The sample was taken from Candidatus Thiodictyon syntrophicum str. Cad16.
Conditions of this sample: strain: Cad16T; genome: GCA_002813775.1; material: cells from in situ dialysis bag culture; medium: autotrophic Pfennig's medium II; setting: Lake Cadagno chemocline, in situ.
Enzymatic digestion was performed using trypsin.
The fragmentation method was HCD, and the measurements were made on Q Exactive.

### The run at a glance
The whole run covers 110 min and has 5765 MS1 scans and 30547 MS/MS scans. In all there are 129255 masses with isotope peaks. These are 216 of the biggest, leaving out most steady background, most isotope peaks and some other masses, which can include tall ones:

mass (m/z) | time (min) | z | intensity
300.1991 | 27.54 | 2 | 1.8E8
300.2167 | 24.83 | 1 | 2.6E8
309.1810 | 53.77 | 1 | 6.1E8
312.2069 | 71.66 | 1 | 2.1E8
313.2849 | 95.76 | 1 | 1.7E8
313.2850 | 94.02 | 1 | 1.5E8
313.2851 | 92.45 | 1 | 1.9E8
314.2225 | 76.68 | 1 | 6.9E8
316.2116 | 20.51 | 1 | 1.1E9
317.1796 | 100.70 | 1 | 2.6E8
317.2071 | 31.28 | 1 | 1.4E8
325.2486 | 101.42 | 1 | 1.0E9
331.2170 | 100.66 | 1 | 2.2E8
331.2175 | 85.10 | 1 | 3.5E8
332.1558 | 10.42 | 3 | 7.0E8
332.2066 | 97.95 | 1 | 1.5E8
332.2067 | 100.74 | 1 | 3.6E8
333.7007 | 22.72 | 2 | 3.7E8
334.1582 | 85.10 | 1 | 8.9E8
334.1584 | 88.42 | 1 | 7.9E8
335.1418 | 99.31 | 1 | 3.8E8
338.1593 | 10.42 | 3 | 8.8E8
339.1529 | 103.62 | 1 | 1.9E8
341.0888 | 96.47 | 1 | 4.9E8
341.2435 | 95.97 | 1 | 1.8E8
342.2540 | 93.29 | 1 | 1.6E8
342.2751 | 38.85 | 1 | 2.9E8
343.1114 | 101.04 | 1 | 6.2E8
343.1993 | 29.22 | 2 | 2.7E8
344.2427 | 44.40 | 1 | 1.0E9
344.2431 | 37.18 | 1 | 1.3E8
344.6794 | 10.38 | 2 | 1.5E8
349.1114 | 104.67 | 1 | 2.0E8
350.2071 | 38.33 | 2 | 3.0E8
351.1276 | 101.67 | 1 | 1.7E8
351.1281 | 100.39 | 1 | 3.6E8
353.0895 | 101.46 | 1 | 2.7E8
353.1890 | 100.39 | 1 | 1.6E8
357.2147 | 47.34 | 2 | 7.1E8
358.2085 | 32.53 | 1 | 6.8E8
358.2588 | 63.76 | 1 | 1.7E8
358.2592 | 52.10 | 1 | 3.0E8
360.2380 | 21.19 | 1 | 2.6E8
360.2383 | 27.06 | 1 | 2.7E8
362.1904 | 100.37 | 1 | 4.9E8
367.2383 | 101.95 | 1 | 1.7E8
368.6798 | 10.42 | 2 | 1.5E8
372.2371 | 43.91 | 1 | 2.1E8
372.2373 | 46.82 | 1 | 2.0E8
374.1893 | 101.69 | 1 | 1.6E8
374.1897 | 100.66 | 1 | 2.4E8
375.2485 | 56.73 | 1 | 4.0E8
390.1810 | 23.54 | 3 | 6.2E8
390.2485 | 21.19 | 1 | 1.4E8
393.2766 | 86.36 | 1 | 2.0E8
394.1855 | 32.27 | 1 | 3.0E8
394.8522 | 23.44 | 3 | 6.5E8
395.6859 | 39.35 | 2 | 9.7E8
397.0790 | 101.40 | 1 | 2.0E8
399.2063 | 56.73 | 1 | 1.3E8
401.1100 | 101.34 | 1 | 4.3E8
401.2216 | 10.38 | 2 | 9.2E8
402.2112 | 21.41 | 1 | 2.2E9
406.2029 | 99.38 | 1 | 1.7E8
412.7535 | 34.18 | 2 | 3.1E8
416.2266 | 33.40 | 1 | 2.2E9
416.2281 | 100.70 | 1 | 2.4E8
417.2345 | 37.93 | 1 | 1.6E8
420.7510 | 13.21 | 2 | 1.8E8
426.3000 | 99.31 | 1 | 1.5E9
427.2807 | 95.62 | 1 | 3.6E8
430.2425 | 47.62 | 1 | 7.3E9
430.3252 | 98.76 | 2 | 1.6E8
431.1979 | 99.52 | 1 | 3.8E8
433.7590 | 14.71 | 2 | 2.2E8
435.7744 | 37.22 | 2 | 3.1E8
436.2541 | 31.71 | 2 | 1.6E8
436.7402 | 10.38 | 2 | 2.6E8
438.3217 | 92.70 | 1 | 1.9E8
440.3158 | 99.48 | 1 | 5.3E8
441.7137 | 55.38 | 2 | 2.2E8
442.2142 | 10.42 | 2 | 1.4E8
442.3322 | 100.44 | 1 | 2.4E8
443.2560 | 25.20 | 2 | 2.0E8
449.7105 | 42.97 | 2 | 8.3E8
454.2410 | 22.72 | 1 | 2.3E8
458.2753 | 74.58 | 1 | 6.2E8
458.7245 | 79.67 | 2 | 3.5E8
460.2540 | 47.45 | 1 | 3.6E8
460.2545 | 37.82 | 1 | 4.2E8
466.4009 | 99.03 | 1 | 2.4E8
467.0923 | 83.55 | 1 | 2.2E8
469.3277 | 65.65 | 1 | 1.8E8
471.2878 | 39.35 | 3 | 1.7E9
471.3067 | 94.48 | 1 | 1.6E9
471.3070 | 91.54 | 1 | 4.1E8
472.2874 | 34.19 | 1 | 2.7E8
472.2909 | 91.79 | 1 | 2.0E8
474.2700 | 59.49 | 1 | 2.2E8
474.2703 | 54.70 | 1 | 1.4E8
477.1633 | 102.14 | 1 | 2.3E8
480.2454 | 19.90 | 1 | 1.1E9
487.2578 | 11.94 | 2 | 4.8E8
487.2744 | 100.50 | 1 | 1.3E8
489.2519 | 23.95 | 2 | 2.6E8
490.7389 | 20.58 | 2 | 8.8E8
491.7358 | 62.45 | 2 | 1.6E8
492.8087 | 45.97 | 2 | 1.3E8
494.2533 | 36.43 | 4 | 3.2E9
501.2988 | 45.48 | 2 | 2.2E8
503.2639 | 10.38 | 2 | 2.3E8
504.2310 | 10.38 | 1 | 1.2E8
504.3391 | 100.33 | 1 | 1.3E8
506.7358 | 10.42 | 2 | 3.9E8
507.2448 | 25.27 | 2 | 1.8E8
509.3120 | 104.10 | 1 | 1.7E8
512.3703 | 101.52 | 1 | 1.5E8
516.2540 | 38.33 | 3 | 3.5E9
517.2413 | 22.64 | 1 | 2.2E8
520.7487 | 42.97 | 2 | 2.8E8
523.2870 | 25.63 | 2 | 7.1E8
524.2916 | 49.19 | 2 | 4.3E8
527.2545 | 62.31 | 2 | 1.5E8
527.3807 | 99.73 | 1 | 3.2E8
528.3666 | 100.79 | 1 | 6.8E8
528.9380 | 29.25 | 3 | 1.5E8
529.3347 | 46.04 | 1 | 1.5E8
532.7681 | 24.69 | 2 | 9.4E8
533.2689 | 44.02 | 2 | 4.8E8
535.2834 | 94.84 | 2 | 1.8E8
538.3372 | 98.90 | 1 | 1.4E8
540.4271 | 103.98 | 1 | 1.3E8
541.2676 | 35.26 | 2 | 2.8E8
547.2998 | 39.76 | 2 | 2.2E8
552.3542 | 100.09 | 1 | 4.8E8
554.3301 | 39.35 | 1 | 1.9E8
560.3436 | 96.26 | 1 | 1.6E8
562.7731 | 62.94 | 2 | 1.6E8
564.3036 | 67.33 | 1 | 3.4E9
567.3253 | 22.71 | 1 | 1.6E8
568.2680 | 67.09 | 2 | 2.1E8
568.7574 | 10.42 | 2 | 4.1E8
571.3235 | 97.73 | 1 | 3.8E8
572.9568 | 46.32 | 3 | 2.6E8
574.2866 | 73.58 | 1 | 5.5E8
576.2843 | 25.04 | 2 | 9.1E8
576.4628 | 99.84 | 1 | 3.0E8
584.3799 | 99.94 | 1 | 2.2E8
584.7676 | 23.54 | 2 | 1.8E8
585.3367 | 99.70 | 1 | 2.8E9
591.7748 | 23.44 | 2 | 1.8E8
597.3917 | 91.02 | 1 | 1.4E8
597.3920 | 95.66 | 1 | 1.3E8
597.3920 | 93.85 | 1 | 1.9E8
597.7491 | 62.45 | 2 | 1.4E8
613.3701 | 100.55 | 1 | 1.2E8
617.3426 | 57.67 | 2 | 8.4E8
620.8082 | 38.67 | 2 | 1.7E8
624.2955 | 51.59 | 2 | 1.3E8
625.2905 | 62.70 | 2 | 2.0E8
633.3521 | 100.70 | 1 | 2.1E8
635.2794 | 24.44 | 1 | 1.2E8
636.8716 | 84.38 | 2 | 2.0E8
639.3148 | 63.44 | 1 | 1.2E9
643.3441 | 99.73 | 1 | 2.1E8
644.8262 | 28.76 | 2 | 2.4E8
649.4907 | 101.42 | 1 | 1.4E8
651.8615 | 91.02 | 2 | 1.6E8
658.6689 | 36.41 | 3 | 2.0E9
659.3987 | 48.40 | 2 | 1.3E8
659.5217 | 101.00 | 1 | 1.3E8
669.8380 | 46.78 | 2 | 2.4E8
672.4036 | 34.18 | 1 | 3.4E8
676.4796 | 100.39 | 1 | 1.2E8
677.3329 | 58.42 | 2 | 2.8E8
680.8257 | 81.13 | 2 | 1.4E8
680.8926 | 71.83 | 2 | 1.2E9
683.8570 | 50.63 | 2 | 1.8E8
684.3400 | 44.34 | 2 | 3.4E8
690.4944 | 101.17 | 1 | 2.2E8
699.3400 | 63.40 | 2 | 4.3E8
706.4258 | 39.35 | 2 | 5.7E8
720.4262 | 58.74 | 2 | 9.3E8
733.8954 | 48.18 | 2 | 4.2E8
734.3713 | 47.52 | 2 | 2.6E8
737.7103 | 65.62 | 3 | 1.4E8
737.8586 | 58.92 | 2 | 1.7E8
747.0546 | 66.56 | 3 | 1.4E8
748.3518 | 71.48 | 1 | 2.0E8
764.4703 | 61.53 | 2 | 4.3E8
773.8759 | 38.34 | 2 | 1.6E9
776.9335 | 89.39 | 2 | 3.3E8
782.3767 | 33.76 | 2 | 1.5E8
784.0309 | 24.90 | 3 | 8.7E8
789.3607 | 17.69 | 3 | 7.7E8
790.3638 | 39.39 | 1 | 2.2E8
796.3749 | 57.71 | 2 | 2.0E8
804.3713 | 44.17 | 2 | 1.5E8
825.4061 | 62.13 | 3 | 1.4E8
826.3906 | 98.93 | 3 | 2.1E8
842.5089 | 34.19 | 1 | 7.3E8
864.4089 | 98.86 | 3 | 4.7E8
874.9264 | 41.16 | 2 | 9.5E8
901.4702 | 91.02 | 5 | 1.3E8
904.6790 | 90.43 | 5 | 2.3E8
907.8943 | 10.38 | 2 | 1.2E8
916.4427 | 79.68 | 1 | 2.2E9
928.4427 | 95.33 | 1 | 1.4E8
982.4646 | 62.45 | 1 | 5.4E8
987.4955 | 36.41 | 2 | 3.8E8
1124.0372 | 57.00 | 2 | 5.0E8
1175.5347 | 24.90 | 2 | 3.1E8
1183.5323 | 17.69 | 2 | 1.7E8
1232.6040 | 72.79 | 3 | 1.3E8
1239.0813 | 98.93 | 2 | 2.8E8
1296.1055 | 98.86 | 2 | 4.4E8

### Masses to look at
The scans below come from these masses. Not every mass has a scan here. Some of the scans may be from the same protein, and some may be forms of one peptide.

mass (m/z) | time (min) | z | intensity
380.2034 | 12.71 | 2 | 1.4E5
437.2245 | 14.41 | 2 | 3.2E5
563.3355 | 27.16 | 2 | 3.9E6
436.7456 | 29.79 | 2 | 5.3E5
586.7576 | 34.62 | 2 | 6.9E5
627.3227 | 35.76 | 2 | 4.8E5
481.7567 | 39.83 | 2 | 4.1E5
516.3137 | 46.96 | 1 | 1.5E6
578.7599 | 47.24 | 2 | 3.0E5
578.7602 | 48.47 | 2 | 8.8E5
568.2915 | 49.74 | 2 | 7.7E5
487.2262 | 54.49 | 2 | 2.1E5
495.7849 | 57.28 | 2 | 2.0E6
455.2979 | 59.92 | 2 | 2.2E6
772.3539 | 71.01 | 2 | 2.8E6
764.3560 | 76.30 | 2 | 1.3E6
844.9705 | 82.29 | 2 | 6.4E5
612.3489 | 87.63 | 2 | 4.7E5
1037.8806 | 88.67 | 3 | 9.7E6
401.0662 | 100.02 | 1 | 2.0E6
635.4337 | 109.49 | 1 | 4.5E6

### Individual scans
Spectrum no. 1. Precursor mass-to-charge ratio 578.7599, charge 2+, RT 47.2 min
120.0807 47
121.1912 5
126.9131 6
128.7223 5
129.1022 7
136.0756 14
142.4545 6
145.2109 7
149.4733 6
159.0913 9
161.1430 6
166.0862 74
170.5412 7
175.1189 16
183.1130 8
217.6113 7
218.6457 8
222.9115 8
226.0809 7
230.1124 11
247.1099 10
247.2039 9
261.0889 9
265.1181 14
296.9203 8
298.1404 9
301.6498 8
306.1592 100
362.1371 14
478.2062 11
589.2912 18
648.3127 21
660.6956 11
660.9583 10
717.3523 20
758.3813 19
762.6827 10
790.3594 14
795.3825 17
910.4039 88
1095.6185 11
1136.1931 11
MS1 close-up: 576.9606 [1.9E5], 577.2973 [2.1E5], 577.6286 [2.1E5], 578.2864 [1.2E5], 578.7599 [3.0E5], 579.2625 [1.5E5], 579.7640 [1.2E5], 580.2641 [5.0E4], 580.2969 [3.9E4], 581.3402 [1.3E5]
Match: VM(+15.99)DFAVGDMR (99%)
From: Large ribosomal subunit protein uL5 (rplE, A0A2K8UDZ3, Candidatus Thiodictyon)
Fragment assignments: 120.08 = imm F, 175.12 = y1, 183.11 = b2-CH4SO, 247.11 = b2, 298.14 = b3-CH4SO, 306.16 = y2, 362.14 = b3, 478.21 = y4, 648.31 = y6, 795.38 = y7, 910.40 = y8

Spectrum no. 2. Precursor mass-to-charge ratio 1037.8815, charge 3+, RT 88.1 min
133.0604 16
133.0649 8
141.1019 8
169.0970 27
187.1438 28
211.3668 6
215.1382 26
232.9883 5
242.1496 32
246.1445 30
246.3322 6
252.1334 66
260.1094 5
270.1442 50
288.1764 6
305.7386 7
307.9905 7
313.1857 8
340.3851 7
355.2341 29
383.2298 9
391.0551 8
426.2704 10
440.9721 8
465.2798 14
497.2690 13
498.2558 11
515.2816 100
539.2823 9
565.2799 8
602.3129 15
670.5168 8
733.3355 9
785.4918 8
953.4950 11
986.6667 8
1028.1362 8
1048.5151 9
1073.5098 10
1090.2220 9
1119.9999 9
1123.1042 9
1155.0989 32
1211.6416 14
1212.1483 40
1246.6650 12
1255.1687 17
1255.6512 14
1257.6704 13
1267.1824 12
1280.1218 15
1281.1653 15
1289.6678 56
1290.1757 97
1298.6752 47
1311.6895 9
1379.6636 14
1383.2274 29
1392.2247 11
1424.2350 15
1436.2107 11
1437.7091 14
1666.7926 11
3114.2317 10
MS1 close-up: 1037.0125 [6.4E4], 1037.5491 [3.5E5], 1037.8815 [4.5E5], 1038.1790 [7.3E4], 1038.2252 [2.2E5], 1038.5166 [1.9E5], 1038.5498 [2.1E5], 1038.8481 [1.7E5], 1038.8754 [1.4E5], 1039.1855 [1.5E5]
Match: not identified

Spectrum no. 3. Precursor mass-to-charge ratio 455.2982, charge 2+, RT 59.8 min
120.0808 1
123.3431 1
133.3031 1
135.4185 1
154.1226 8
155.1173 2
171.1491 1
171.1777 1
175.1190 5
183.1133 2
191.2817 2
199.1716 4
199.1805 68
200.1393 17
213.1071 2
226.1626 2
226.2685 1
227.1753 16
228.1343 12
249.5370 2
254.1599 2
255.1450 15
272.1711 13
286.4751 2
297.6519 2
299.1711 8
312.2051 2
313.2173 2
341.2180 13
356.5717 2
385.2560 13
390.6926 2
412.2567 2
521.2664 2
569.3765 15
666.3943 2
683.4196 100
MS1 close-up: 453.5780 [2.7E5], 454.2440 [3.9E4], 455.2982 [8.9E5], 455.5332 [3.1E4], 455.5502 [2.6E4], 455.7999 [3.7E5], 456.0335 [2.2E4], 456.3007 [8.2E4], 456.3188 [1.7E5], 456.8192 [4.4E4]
Match: LINIAIPR (99%)
From: Large ribosomal subunit protein uL5 (rplE, A0A2K8UDZ3, Candidatus Thiodictyon)
Fragment assignments: 175.12 = y1, 199.18 = a2, 200.14 = IN-CO internal, 227.18 = b2, 228.13 = IN internal, 254.16 = y2-H2O, 255.15 = y2-NH3, 272.17 = y2, 299.17 = NIA internal, 341.22 = b3, 385.26 = y3, 412.26 = INIA internal, 569.38 = y5, 666.39 = y6-NH3, 683.42 = y6

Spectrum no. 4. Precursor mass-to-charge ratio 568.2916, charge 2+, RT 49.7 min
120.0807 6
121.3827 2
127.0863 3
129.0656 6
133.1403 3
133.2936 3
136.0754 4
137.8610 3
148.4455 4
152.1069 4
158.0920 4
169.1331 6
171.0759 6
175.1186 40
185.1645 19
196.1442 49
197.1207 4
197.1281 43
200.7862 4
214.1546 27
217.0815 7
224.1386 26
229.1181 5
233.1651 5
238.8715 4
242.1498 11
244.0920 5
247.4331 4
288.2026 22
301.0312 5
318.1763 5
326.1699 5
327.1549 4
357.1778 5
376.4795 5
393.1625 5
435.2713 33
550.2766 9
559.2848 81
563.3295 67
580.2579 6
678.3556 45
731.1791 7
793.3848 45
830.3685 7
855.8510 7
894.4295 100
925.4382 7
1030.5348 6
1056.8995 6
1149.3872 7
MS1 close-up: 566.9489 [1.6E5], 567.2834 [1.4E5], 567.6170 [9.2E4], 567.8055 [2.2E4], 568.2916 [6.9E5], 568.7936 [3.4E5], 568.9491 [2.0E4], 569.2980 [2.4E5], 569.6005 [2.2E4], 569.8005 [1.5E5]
Match: QLTDDQFLR (99%)
From: Epimerase (THSYN_32205, A0A2K8UJ17, Candidatus Thiodictyon)
Fragment assignments: 120.08 = imm F, 158.09 = y1-NH3, 175.12 = y1, 214.15 = a2, 217.08 = TD internal, 224.14 = b2-H2O, 242.15 = b2, 244.09 = DQ internal, 288.20 = y2, 326.17 = b3-NH3, 435.27 = y3, 559.28 = precursor-H2O^2, 563.33 = y4, 678.36 = y5, 793.38 = y6, 830.37 = b7-H2O, 894.43 = y7

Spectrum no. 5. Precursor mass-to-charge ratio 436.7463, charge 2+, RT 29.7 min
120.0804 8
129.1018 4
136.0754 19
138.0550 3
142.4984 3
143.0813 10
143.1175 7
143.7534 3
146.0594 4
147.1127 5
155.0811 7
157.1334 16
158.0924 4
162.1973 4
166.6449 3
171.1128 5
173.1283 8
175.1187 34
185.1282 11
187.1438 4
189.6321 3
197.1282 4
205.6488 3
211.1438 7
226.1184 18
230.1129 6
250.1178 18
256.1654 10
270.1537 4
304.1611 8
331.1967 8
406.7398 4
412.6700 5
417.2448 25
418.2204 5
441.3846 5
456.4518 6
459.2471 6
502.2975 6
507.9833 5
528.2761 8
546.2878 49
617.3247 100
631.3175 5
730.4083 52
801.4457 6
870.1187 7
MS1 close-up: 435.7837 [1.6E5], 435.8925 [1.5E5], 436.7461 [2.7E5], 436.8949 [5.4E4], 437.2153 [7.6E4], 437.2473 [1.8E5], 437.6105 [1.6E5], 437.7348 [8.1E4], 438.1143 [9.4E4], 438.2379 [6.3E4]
Match: AALAEIER (90%); alternatively AALAELER (10%)
These differ only by I and L, which have the same mass.
From: Transposase (THSYN_32855, A0A2K8UJI7, Candidatus Thiodictyon)
Fragment assignments (top candidate): 143.08 = b2, 157.13 = AL-CO internal, 158.09 = y1-NH3, 175.12 = y1, 185.13 = AL internal, 256.17 = b3, 304.16 = y2, 417.24 = y3, 528.28 = y4-H2O, 546.29 = y4, 617.32 = y5, 730.41 = y6, 801.45 = y7

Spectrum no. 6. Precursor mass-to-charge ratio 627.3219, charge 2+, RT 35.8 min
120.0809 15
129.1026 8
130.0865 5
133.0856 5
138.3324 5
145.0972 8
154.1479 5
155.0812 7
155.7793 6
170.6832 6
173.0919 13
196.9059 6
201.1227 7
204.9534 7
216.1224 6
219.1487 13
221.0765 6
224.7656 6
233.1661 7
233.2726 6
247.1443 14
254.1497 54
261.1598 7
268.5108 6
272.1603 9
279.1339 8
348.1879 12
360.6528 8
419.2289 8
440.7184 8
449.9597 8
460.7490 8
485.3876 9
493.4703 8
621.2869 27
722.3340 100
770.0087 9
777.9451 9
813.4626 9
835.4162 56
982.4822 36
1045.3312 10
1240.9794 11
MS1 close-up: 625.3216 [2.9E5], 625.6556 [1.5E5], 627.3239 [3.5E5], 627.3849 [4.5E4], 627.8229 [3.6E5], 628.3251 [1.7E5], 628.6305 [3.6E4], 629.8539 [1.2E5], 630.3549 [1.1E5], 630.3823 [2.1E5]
Match: ATVFITGESGSGK (99%)
From: Sigma-54-dependent Fis family transcriptional regulator (THSYN_16865, A0A2K8UAK2, Candidatus Thiodictyon)
Fragment assignments: 120.08 = imm F, 129.10 = y1-H2O, 130.09 = y1-NH3, 145.10 = a2, 155.08 = b2-H2O, 173.09 = b2, 201.12 = TV internal, 219.15 = VF-CO internal, 233.17 = FI-CO internal, 247.14 = VF internal, 254.15 = b3-H2O, 261.16 = FI internal, 272.16 = b3, 348.19 = y4, 419.23 = b4, 621.29 = y7, 722.33 = y8, 835.42 = y9, 982.48 = y10

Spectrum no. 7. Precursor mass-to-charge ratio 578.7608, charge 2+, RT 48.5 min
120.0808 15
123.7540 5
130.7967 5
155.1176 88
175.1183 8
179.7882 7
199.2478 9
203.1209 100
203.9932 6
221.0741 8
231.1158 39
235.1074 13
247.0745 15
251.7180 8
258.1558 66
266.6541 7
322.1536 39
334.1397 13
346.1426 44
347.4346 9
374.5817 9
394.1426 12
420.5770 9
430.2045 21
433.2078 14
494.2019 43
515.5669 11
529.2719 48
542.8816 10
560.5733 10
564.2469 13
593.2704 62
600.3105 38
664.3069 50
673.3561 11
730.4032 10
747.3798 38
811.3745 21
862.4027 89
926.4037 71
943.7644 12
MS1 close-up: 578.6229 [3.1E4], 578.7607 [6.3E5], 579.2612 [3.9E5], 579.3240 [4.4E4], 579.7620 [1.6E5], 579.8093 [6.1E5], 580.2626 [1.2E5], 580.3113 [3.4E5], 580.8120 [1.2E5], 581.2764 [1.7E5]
Match: VMDFAVGDM(+15.99)R (99%)
From: Large ribosomal subunit protein uL5 (rplE, A0A2K8UDZ3, Candidatus Thiodictyon)
Fragment assignments: 120.08 = imm F, 175.12 = y1, 203.12 = a2, 231.12 = b2, 247.07 = MD internal, 258.16 = y2-CH4SO, 322.15 = y2, 334.14 = DFA internal, 346.14 = b3, 394.14 = MDF internal, 430.20 = y4-CH4SO, 433.21 = DFAV internal, 494.20 = y4, 529.27 = y5-CH4SO, 564.25 = b5, 593.27 = y5, 600.31 = y6-CH4SO, 664.31 = y6, 747.38 = y7-CH4SO, 811.37 = y7, 862.40 = y8-CH4SO, 926.40 = y8

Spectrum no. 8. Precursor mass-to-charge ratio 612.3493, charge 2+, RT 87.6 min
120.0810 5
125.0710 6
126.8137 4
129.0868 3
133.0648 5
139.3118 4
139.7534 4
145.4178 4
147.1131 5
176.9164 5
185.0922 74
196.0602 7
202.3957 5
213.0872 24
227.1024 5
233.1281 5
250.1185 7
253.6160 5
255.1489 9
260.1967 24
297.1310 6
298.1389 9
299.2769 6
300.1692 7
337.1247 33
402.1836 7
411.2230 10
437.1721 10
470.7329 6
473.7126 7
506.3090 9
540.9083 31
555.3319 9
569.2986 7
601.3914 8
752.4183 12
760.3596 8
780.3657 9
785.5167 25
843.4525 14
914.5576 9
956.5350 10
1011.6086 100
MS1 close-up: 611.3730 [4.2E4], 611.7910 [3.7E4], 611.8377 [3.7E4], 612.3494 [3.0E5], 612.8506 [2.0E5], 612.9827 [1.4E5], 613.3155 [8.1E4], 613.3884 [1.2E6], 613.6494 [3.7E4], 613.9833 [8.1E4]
Match: DPPEALLLDLK (99%)
From: Sigma-54-dependent Fis family transcriptional regulator (THSYN_16865, A0A2K8UAK2, Candidatus Thiodictyon)
Fragment assignments: 147.11 = y1, 185.09 = a2, 213.09 = b2, 227.10 = PE internal, 260.20 = y2, 298.14 = PEA internal, 411.22 = PEAL internal, 506.31 = y9^2, 601.39 = y5, 785.52 = y7, 914.56 = y8, 1011.61 = y9

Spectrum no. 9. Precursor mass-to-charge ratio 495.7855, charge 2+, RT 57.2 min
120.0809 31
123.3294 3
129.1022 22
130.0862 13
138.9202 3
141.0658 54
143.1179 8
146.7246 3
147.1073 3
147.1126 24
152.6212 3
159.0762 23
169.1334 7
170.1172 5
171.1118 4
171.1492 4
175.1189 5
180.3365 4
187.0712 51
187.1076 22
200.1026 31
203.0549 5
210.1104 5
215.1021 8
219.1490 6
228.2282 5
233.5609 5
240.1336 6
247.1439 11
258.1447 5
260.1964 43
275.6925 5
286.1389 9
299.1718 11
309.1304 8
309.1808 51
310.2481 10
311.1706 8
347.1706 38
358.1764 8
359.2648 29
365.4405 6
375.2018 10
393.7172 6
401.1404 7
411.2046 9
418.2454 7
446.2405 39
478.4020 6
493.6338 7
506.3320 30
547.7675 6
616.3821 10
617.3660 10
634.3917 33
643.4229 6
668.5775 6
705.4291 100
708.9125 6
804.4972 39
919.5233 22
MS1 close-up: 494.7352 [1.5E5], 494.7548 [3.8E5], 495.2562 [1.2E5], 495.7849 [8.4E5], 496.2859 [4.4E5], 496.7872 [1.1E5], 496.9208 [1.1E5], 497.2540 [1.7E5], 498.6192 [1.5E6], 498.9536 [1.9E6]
Match: ADVAQFVLK (99%)
From: Epimerase (THSYN_32205, A0A2K8UJ17, Candidatus Thiodictyon)
Fragment assignments: 120.08 = imm F, 129.10 = y1-H2O, 130.09 = y1-NH3, 143.12 = VA-CO internal, 147.11 = y1, 159.08 = a2, 171.11 = VA internal, 187.07 = b2, 187.11 = DV-CO internal, 200.10 = AQ internal, 215.10 = DV internal, 219.15 = FV-CO internal, 247.14 = FV internal, 258.14 = a3, 260.20 = y2, 286.14 = b3, 299.17 = VAQ internal, 347.17 = AQF internal, 359.26 = y3, 375.20 = QFV internal, 446.24 = VAQF internal, 506.33 = y4, 617.37 = y5-NH3, 634.39 = y5, 705.43 = y6, 804.50 = y7, 919.52 = y8

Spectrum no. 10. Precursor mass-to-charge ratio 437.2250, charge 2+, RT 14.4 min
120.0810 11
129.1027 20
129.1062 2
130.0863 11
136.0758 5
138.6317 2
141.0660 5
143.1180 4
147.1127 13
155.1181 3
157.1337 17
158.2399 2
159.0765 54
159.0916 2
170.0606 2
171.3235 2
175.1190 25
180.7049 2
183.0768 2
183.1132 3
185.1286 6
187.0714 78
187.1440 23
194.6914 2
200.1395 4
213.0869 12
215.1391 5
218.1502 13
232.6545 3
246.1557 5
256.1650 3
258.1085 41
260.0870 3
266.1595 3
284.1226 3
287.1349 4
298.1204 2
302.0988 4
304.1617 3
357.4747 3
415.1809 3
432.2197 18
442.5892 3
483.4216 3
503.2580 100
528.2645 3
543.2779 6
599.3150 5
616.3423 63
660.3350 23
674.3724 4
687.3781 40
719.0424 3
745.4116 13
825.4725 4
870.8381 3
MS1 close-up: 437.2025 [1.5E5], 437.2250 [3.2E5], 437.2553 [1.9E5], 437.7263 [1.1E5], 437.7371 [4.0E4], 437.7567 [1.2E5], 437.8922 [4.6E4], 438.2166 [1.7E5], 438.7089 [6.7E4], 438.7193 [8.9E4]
Match: DAALAQER (99%)
From: Transposase (THSYN_32855, A0A2K8UJI7, Candidatus Thiodictyon)
Fragment assignments: 157.13 = AL-CO internal, 159.08 = a2, 175.12 = y1, 185.13 = AL internal, 187.07 = b2, 256.17 = AAL internal, 258.11 = b3, 287.13 = y2-NH3, 304.16 = y2, 432.22 = y3, 503.26 = y4, 599.32 = y5-NH3, 616.34 = y5, 687.38 = y6

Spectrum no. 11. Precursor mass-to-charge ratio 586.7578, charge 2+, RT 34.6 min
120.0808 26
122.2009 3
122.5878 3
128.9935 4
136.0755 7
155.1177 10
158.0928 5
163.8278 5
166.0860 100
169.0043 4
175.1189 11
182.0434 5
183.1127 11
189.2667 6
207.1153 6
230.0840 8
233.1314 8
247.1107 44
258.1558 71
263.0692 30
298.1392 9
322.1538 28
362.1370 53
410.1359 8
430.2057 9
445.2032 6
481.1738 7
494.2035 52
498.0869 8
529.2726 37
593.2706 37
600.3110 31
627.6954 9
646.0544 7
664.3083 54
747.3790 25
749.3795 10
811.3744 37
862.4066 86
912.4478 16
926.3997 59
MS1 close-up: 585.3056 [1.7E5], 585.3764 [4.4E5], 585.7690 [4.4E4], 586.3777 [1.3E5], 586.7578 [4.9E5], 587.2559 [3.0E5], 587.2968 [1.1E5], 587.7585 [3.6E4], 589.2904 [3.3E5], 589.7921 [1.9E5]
Against scan 7, this peptide measures about 15.99 Da heavier. The peaks in common include that scan's y1, y2, y4, y5, y6, y7 and y8. Moved by the same mass: that scan's b2 to 247.11, b3 to 362.14.
Match: VM(+15.99)DFAVGDM(+15.99)R (99%)
From: Large ribosomal subunit protein uL5 (rplE, A0A2K8UDZ3, Candidatus Thiodictyon)
Fragment assignments: 120.08 = imm F, 158.09 = y1-NH3, 175.12 = y1, 183.11 = b2-CH4SO, 247.11 = b2, 258.16 = y2-CH4SO, 263.07 = M(+15.99)D internal, 298.14 = b3-CH4SO, 322.15 = y2, 362.14 = b3, 410.14 = M(+15.99)DF internal, 430.21 = y4-CH4SO, 481.17 = M(+15.99)DFA internal, 494.20 = y4, 529.27 = y5-CH4SO, 593.27 = y5, 600.31 = y6-CH4SO, 664.31 = y6, 747.38 = y7-CH4SO, 811.37 = y7, 862.41 = y8-CH4SO, 926.40 = y8

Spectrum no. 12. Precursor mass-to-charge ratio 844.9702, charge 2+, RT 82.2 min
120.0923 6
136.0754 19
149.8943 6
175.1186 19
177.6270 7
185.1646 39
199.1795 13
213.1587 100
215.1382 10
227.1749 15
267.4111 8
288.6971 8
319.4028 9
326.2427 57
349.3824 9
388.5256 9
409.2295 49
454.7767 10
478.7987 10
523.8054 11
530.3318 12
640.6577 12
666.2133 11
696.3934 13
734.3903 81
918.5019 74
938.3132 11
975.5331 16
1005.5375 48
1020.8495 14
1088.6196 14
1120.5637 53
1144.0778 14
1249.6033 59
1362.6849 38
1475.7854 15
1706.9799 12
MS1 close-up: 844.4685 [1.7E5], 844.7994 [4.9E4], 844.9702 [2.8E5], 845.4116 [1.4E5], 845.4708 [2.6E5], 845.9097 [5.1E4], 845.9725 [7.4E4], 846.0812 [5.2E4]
Match: VLIIEDSPALAEVYR with an M+1 precursor (99%)
From: Sigma-54-dependent Fis family transcriptional regulator (THSYN_16865, A0A2K8UAK2, Candidatus Thiodictyon)
Fragment assignments: 136.08 = imm Y, 175.12 = y1, 185.16 = a2, 199.18 = LI-CO internal, 213.16 = b2, 227.17 = LI internal, 326.24 = b3, 918.50 = y8, 1005.54 = y9, 1120.56 = y10, 1249.60 = y11, 1362.68 = y12, 1475.79 = y13

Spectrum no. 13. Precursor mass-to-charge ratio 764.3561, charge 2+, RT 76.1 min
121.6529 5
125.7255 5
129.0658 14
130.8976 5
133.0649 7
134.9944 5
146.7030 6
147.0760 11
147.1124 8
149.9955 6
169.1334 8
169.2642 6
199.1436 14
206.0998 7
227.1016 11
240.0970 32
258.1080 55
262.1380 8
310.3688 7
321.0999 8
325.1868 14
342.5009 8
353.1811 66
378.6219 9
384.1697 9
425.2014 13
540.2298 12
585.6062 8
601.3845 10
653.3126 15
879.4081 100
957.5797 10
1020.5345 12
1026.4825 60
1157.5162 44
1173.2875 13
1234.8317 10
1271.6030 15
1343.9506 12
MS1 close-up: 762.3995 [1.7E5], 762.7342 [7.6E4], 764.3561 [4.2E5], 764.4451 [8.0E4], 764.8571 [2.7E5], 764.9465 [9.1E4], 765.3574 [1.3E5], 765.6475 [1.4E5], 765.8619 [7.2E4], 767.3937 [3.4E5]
Match: EQIMFPEIDYDK (99%)
From: Large ribosomal subunit protein uL5 (rplE, A0A2K8UDZ3, Candidatus Thiodictyon)
Fragment assignments: 147.11 = y1, 227.10 = PE internal, 240.10 = b2-H2O, 258.11 = b2, 262.14 = y2, 353.18 = b3-H2O, 425.20 = y3, 540.23 = y4, 653.31 = y5, 879.41 = y7, 1026.48 = y8, 1157.52 = y9

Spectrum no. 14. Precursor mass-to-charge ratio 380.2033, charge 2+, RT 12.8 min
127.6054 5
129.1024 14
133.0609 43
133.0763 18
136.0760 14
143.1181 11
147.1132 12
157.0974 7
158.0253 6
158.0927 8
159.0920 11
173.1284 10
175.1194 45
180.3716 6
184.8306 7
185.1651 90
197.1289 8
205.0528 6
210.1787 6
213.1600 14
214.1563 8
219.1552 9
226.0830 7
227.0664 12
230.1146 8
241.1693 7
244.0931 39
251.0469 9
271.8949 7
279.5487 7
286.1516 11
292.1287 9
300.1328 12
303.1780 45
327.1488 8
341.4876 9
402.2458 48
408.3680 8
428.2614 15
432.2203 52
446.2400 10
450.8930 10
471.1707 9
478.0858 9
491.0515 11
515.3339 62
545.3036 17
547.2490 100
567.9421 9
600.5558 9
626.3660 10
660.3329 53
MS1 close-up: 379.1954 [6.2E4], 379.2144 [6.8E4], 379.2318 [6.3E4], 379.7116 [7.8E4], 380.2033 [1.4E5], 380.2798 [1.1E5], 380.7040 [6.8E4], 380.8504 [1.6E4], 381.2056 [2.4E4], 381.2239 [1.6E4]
Match: VLDEAGR (99%)
From: NADH oxidase (THSYN_09110, A0A2K8U6C3, Candidatus Thiodictyon)
Fragment assignments: 158.09 = y1-NH3, 175.12 = y1, 185.17 = a2, 213.16 = b2, 286.15 = y3-NH3, 303.18 = y3, 432.22 = y4, 547.25 = y5, 660.33 = y6

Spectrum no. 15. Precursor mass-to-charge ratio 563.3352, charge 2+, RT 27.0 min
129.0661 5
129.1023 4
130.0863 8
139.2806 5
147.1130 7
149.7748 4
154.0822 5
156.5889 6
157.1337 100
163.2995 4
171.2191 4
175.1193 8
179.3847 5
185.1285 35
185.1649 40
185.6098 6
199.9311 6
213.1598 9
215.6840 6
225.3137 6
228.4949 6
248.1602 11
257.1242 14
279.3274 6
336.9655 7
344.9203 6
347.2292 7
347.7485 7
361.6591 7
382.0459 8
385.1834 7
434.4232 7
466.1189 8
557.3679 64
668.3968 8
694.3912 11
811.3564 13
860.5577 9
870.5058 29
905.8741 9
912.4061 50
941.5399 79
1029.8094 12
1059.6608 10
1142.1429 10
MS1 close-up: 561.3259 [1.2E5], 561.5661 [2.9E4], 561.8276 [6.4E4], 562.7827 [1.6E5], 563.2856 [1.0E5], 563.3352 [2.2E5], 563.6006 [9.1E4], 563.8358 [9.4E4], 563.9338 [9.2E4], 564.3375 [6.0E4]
Match: AIAGQQPIVTK (99%)
From: Large ribosomal subunit protein uL5 (rplE, A0A2K8UDZ3, Candidatus Thiodictyon)
Fragment assignments: 129.07 = AG internal, 129.10 = y1-H2O, 130.09 = y1-NH3, 147.11 = y1, 157.13 = a2, 185.13 = b2, 185.16 = IV-CO internal, 213.16 = IV internal, 248.16 = y2, 257.12 = QQ internal, 347.23 = y3, 385.18 = AGQQ internal, 557.37 = y5, 668.40 = y6-NH3, 870.51 = y8, 941.54 = y9

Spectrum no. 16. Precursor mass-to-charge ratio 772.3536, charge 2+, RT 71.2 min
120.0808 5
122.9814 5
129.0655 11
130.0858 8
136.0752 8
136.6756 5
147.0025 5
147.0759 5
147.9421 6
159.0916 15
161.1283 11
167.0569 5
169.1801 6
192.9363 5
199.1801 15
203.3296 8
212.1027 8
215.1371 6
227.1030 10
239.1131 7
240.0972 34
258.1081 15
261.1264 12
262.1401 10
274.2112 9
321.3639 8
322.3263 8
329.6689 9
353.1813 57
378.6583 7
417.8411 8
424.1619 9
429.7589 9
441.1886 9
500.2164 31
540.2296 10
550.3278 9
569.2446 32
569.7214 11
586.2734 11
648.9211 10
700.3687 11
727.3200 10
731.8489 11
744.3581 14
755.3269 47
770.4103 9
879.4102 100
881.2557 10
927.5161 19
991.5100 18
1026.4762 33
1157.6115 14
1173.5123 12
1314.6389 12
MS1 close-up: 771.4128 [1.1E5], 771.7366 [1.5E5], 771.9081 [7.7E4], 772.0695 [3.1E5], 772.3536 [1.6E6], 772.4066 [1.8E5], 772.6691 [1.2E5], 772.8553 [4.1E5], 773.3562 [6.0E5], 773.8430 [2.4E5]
Relative to scan 13, the neutral mass is about 16.00 Da heavier. The peaks in common include that scan's b2, y2, y4, y7 and y8. Moved by the same mass: scan 13's y9 to 1173.51.
Match: EQIM(+15.99)FPEIDYDK (99%)
From: Large ribosomal subunit protein uL5 (rplE, A0A2K8UDZ3, Candidatus Thiodictyon)
Fragment assignments: 120.08 = imm F, 130.09 = y1-NH3, 136.08 = imm Y, 227.10 = PE internal, 240.10 = b2-H2O, 258.11 = b2, 261.13 = IM(+15.99) internal, 262.14 = y2, 353.18 = b3-H2O, 500.22 = b4-H2O, 540.23 = y4, 879.41 = y7, 1026.48 = y8, 1173.51 = y9

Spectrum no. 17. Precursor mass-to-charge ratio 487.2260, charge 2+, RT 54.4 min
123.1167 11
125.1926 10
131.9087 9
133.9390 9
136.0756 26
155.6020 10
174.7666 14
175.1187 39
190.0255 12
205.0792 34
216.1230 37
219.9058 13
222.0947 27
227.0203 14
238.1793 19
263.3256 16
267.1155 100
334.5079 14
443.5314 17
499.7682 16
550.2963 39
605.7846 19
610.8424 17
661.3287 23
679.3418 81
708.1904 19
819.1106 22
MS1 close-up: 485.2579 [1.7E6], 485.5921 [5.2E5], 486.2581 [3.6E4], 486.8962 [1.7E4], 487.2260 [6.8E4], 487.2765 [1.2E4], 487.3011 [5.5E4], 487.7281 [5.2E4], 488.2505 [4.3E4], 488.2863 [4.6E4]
Match: MYEFLDR (75%); alternatively something unlisted (25%)
From: Large ribosomal subunit protein uL5 (rplE, A0A2K8UDZ3, Candidatus Thiodictyon), if the peptide is right
Fragment assignments: 136.08 = imm Y, 175.12 = y1, 267.12 = a2, 550.30 = y4, 661.33 = y5-H2O, 679.34 = y5

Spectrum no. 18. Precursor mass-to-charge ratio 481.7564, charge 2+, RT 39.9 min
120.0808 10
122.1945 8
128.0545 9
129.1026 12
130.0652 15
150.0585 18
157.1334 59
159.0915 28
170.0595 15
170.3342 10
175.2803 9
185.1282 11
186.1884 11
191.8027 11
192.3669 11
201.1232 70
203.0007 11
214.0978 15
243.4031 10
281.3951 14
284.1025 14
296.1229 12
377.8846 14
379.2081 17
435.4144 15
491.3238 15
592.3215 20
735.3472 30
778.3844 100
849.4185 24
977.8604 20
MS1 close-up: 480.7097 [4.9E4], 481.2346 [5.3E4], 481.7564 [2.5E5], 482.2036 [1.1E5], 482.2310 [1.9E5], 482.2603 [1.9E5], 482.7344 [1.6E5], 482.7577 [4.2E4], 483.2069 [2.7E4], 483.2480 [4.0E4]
Match: LAGENVFGR (85%); alternatively something unlisted (15%)
From: NADH oxidase (THSYN_09110, A0A2K8U6C3, Candidatus Thiodictyon)
Fragment assignments: 120.08 = imm F, 157.13 = a2, 185.13 = b2, 379.21 = y3, 592.32 = y5, 778.38 = y7, 849.42 = y8

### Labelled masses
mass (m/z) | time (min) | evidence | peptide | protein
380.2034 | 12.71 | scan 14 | VLDEAGR | NADH oxidase (A0A2K8U6C3)
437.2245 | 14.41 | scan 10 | DAALAQER | Transposase (A0A2K8UJI7)
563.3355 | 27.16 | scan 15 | AIAGQQPIVTK | rplE
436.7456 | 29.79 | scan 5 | AALAEIER | Transposase (A0A2K8UJI7)
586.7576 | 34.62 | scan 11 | VM(+15.99)DFAVGDM(+15.99)R | rplE
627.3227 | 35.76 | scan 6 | ATVFITGESGSGK | Sigma-54-dependent Fis family transcriptional regulator (A0A2K8UAK2)
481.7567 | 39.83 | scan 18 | LAGENVFGR | NADH oxidase (A0A2K8U6C3)
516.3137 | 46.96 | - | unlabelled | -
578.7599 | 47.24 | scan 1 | VM(+15.99)DFAVGDMR | rplE
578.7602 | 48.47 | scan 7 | VMDFAVGDM(+15.99)R | rplE
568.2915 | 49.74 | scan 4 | QLTDDQFLR | Epimerase (A0A2K8UJ17)
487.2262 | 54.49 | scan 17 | MYEFLDR (uncertain) | rplE, if the peptide is right
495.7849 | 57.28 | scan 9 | ADVAQFVLK | Epimerase (A0A2K8UJ17)
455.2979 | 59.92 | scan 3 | LINIAIPR | rplE
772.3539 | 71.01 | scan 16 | EQIM(+15.99)FPEIDYDK | rplE
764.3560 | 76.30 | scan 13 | EQIMFPEIDYDK | rplE
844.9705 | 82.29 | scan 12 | VLIIEDSPALAEVYR with an M+1 precursor | Sigma-54-dependent Fis family transcriptional regulator (A0A2K8UAK2)
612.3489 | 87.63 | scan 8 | DPPEALLLDLK | Sigma-54-dependent Fis family transcriptional regulator (A0A2K8UAK2)
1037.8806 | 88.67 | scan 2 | unlabelled | -
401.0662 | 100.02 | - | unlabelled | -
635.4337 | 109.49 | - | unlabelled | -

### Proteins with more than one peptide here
- Scans 1, 3, 7, 11, 13, 15 and 16: 4 peptides of Large ribosomal subunit protein uL5 (rplE, A0A2K8UDZ3, Candidatus Thiodictyon). These scans cover residues 49-69, 103-110 and 134-145 of its 179 residues. Scan 17 may belong here too.
- Scans 4 and 9: 2 peptides of Epimerase (THSYN_32205, A0A2K8UJ17, Candidatus Thiodictyon). These scans cover residues 181-198 of its 204 residues.
- Scans 5 and 10: 2 peptides of Transposase (THSYN_32855, A0A2K8UJI7, Candidatus Thiodictyon). These scans cover residues 287-294 and 306-313 of its 327 residues.
- Scans 6, 8 and 12: 3 peptides of Sigma-54-dependent Fis family transcriptional regulator (THSYN_16865, A0A2K8UAK2, Candidatus Thiodictyon). These scans cover residues 8-22, 48-58 and 167-179 of its 465 residues.
- Scans 14 and 18: 2 peptides of NADH oxidase (THSYN_09110, A0A2K8U6C3, Candidatus Thiodictyon). These scans cover residues 197-203 and 309-317 of its 448 residues.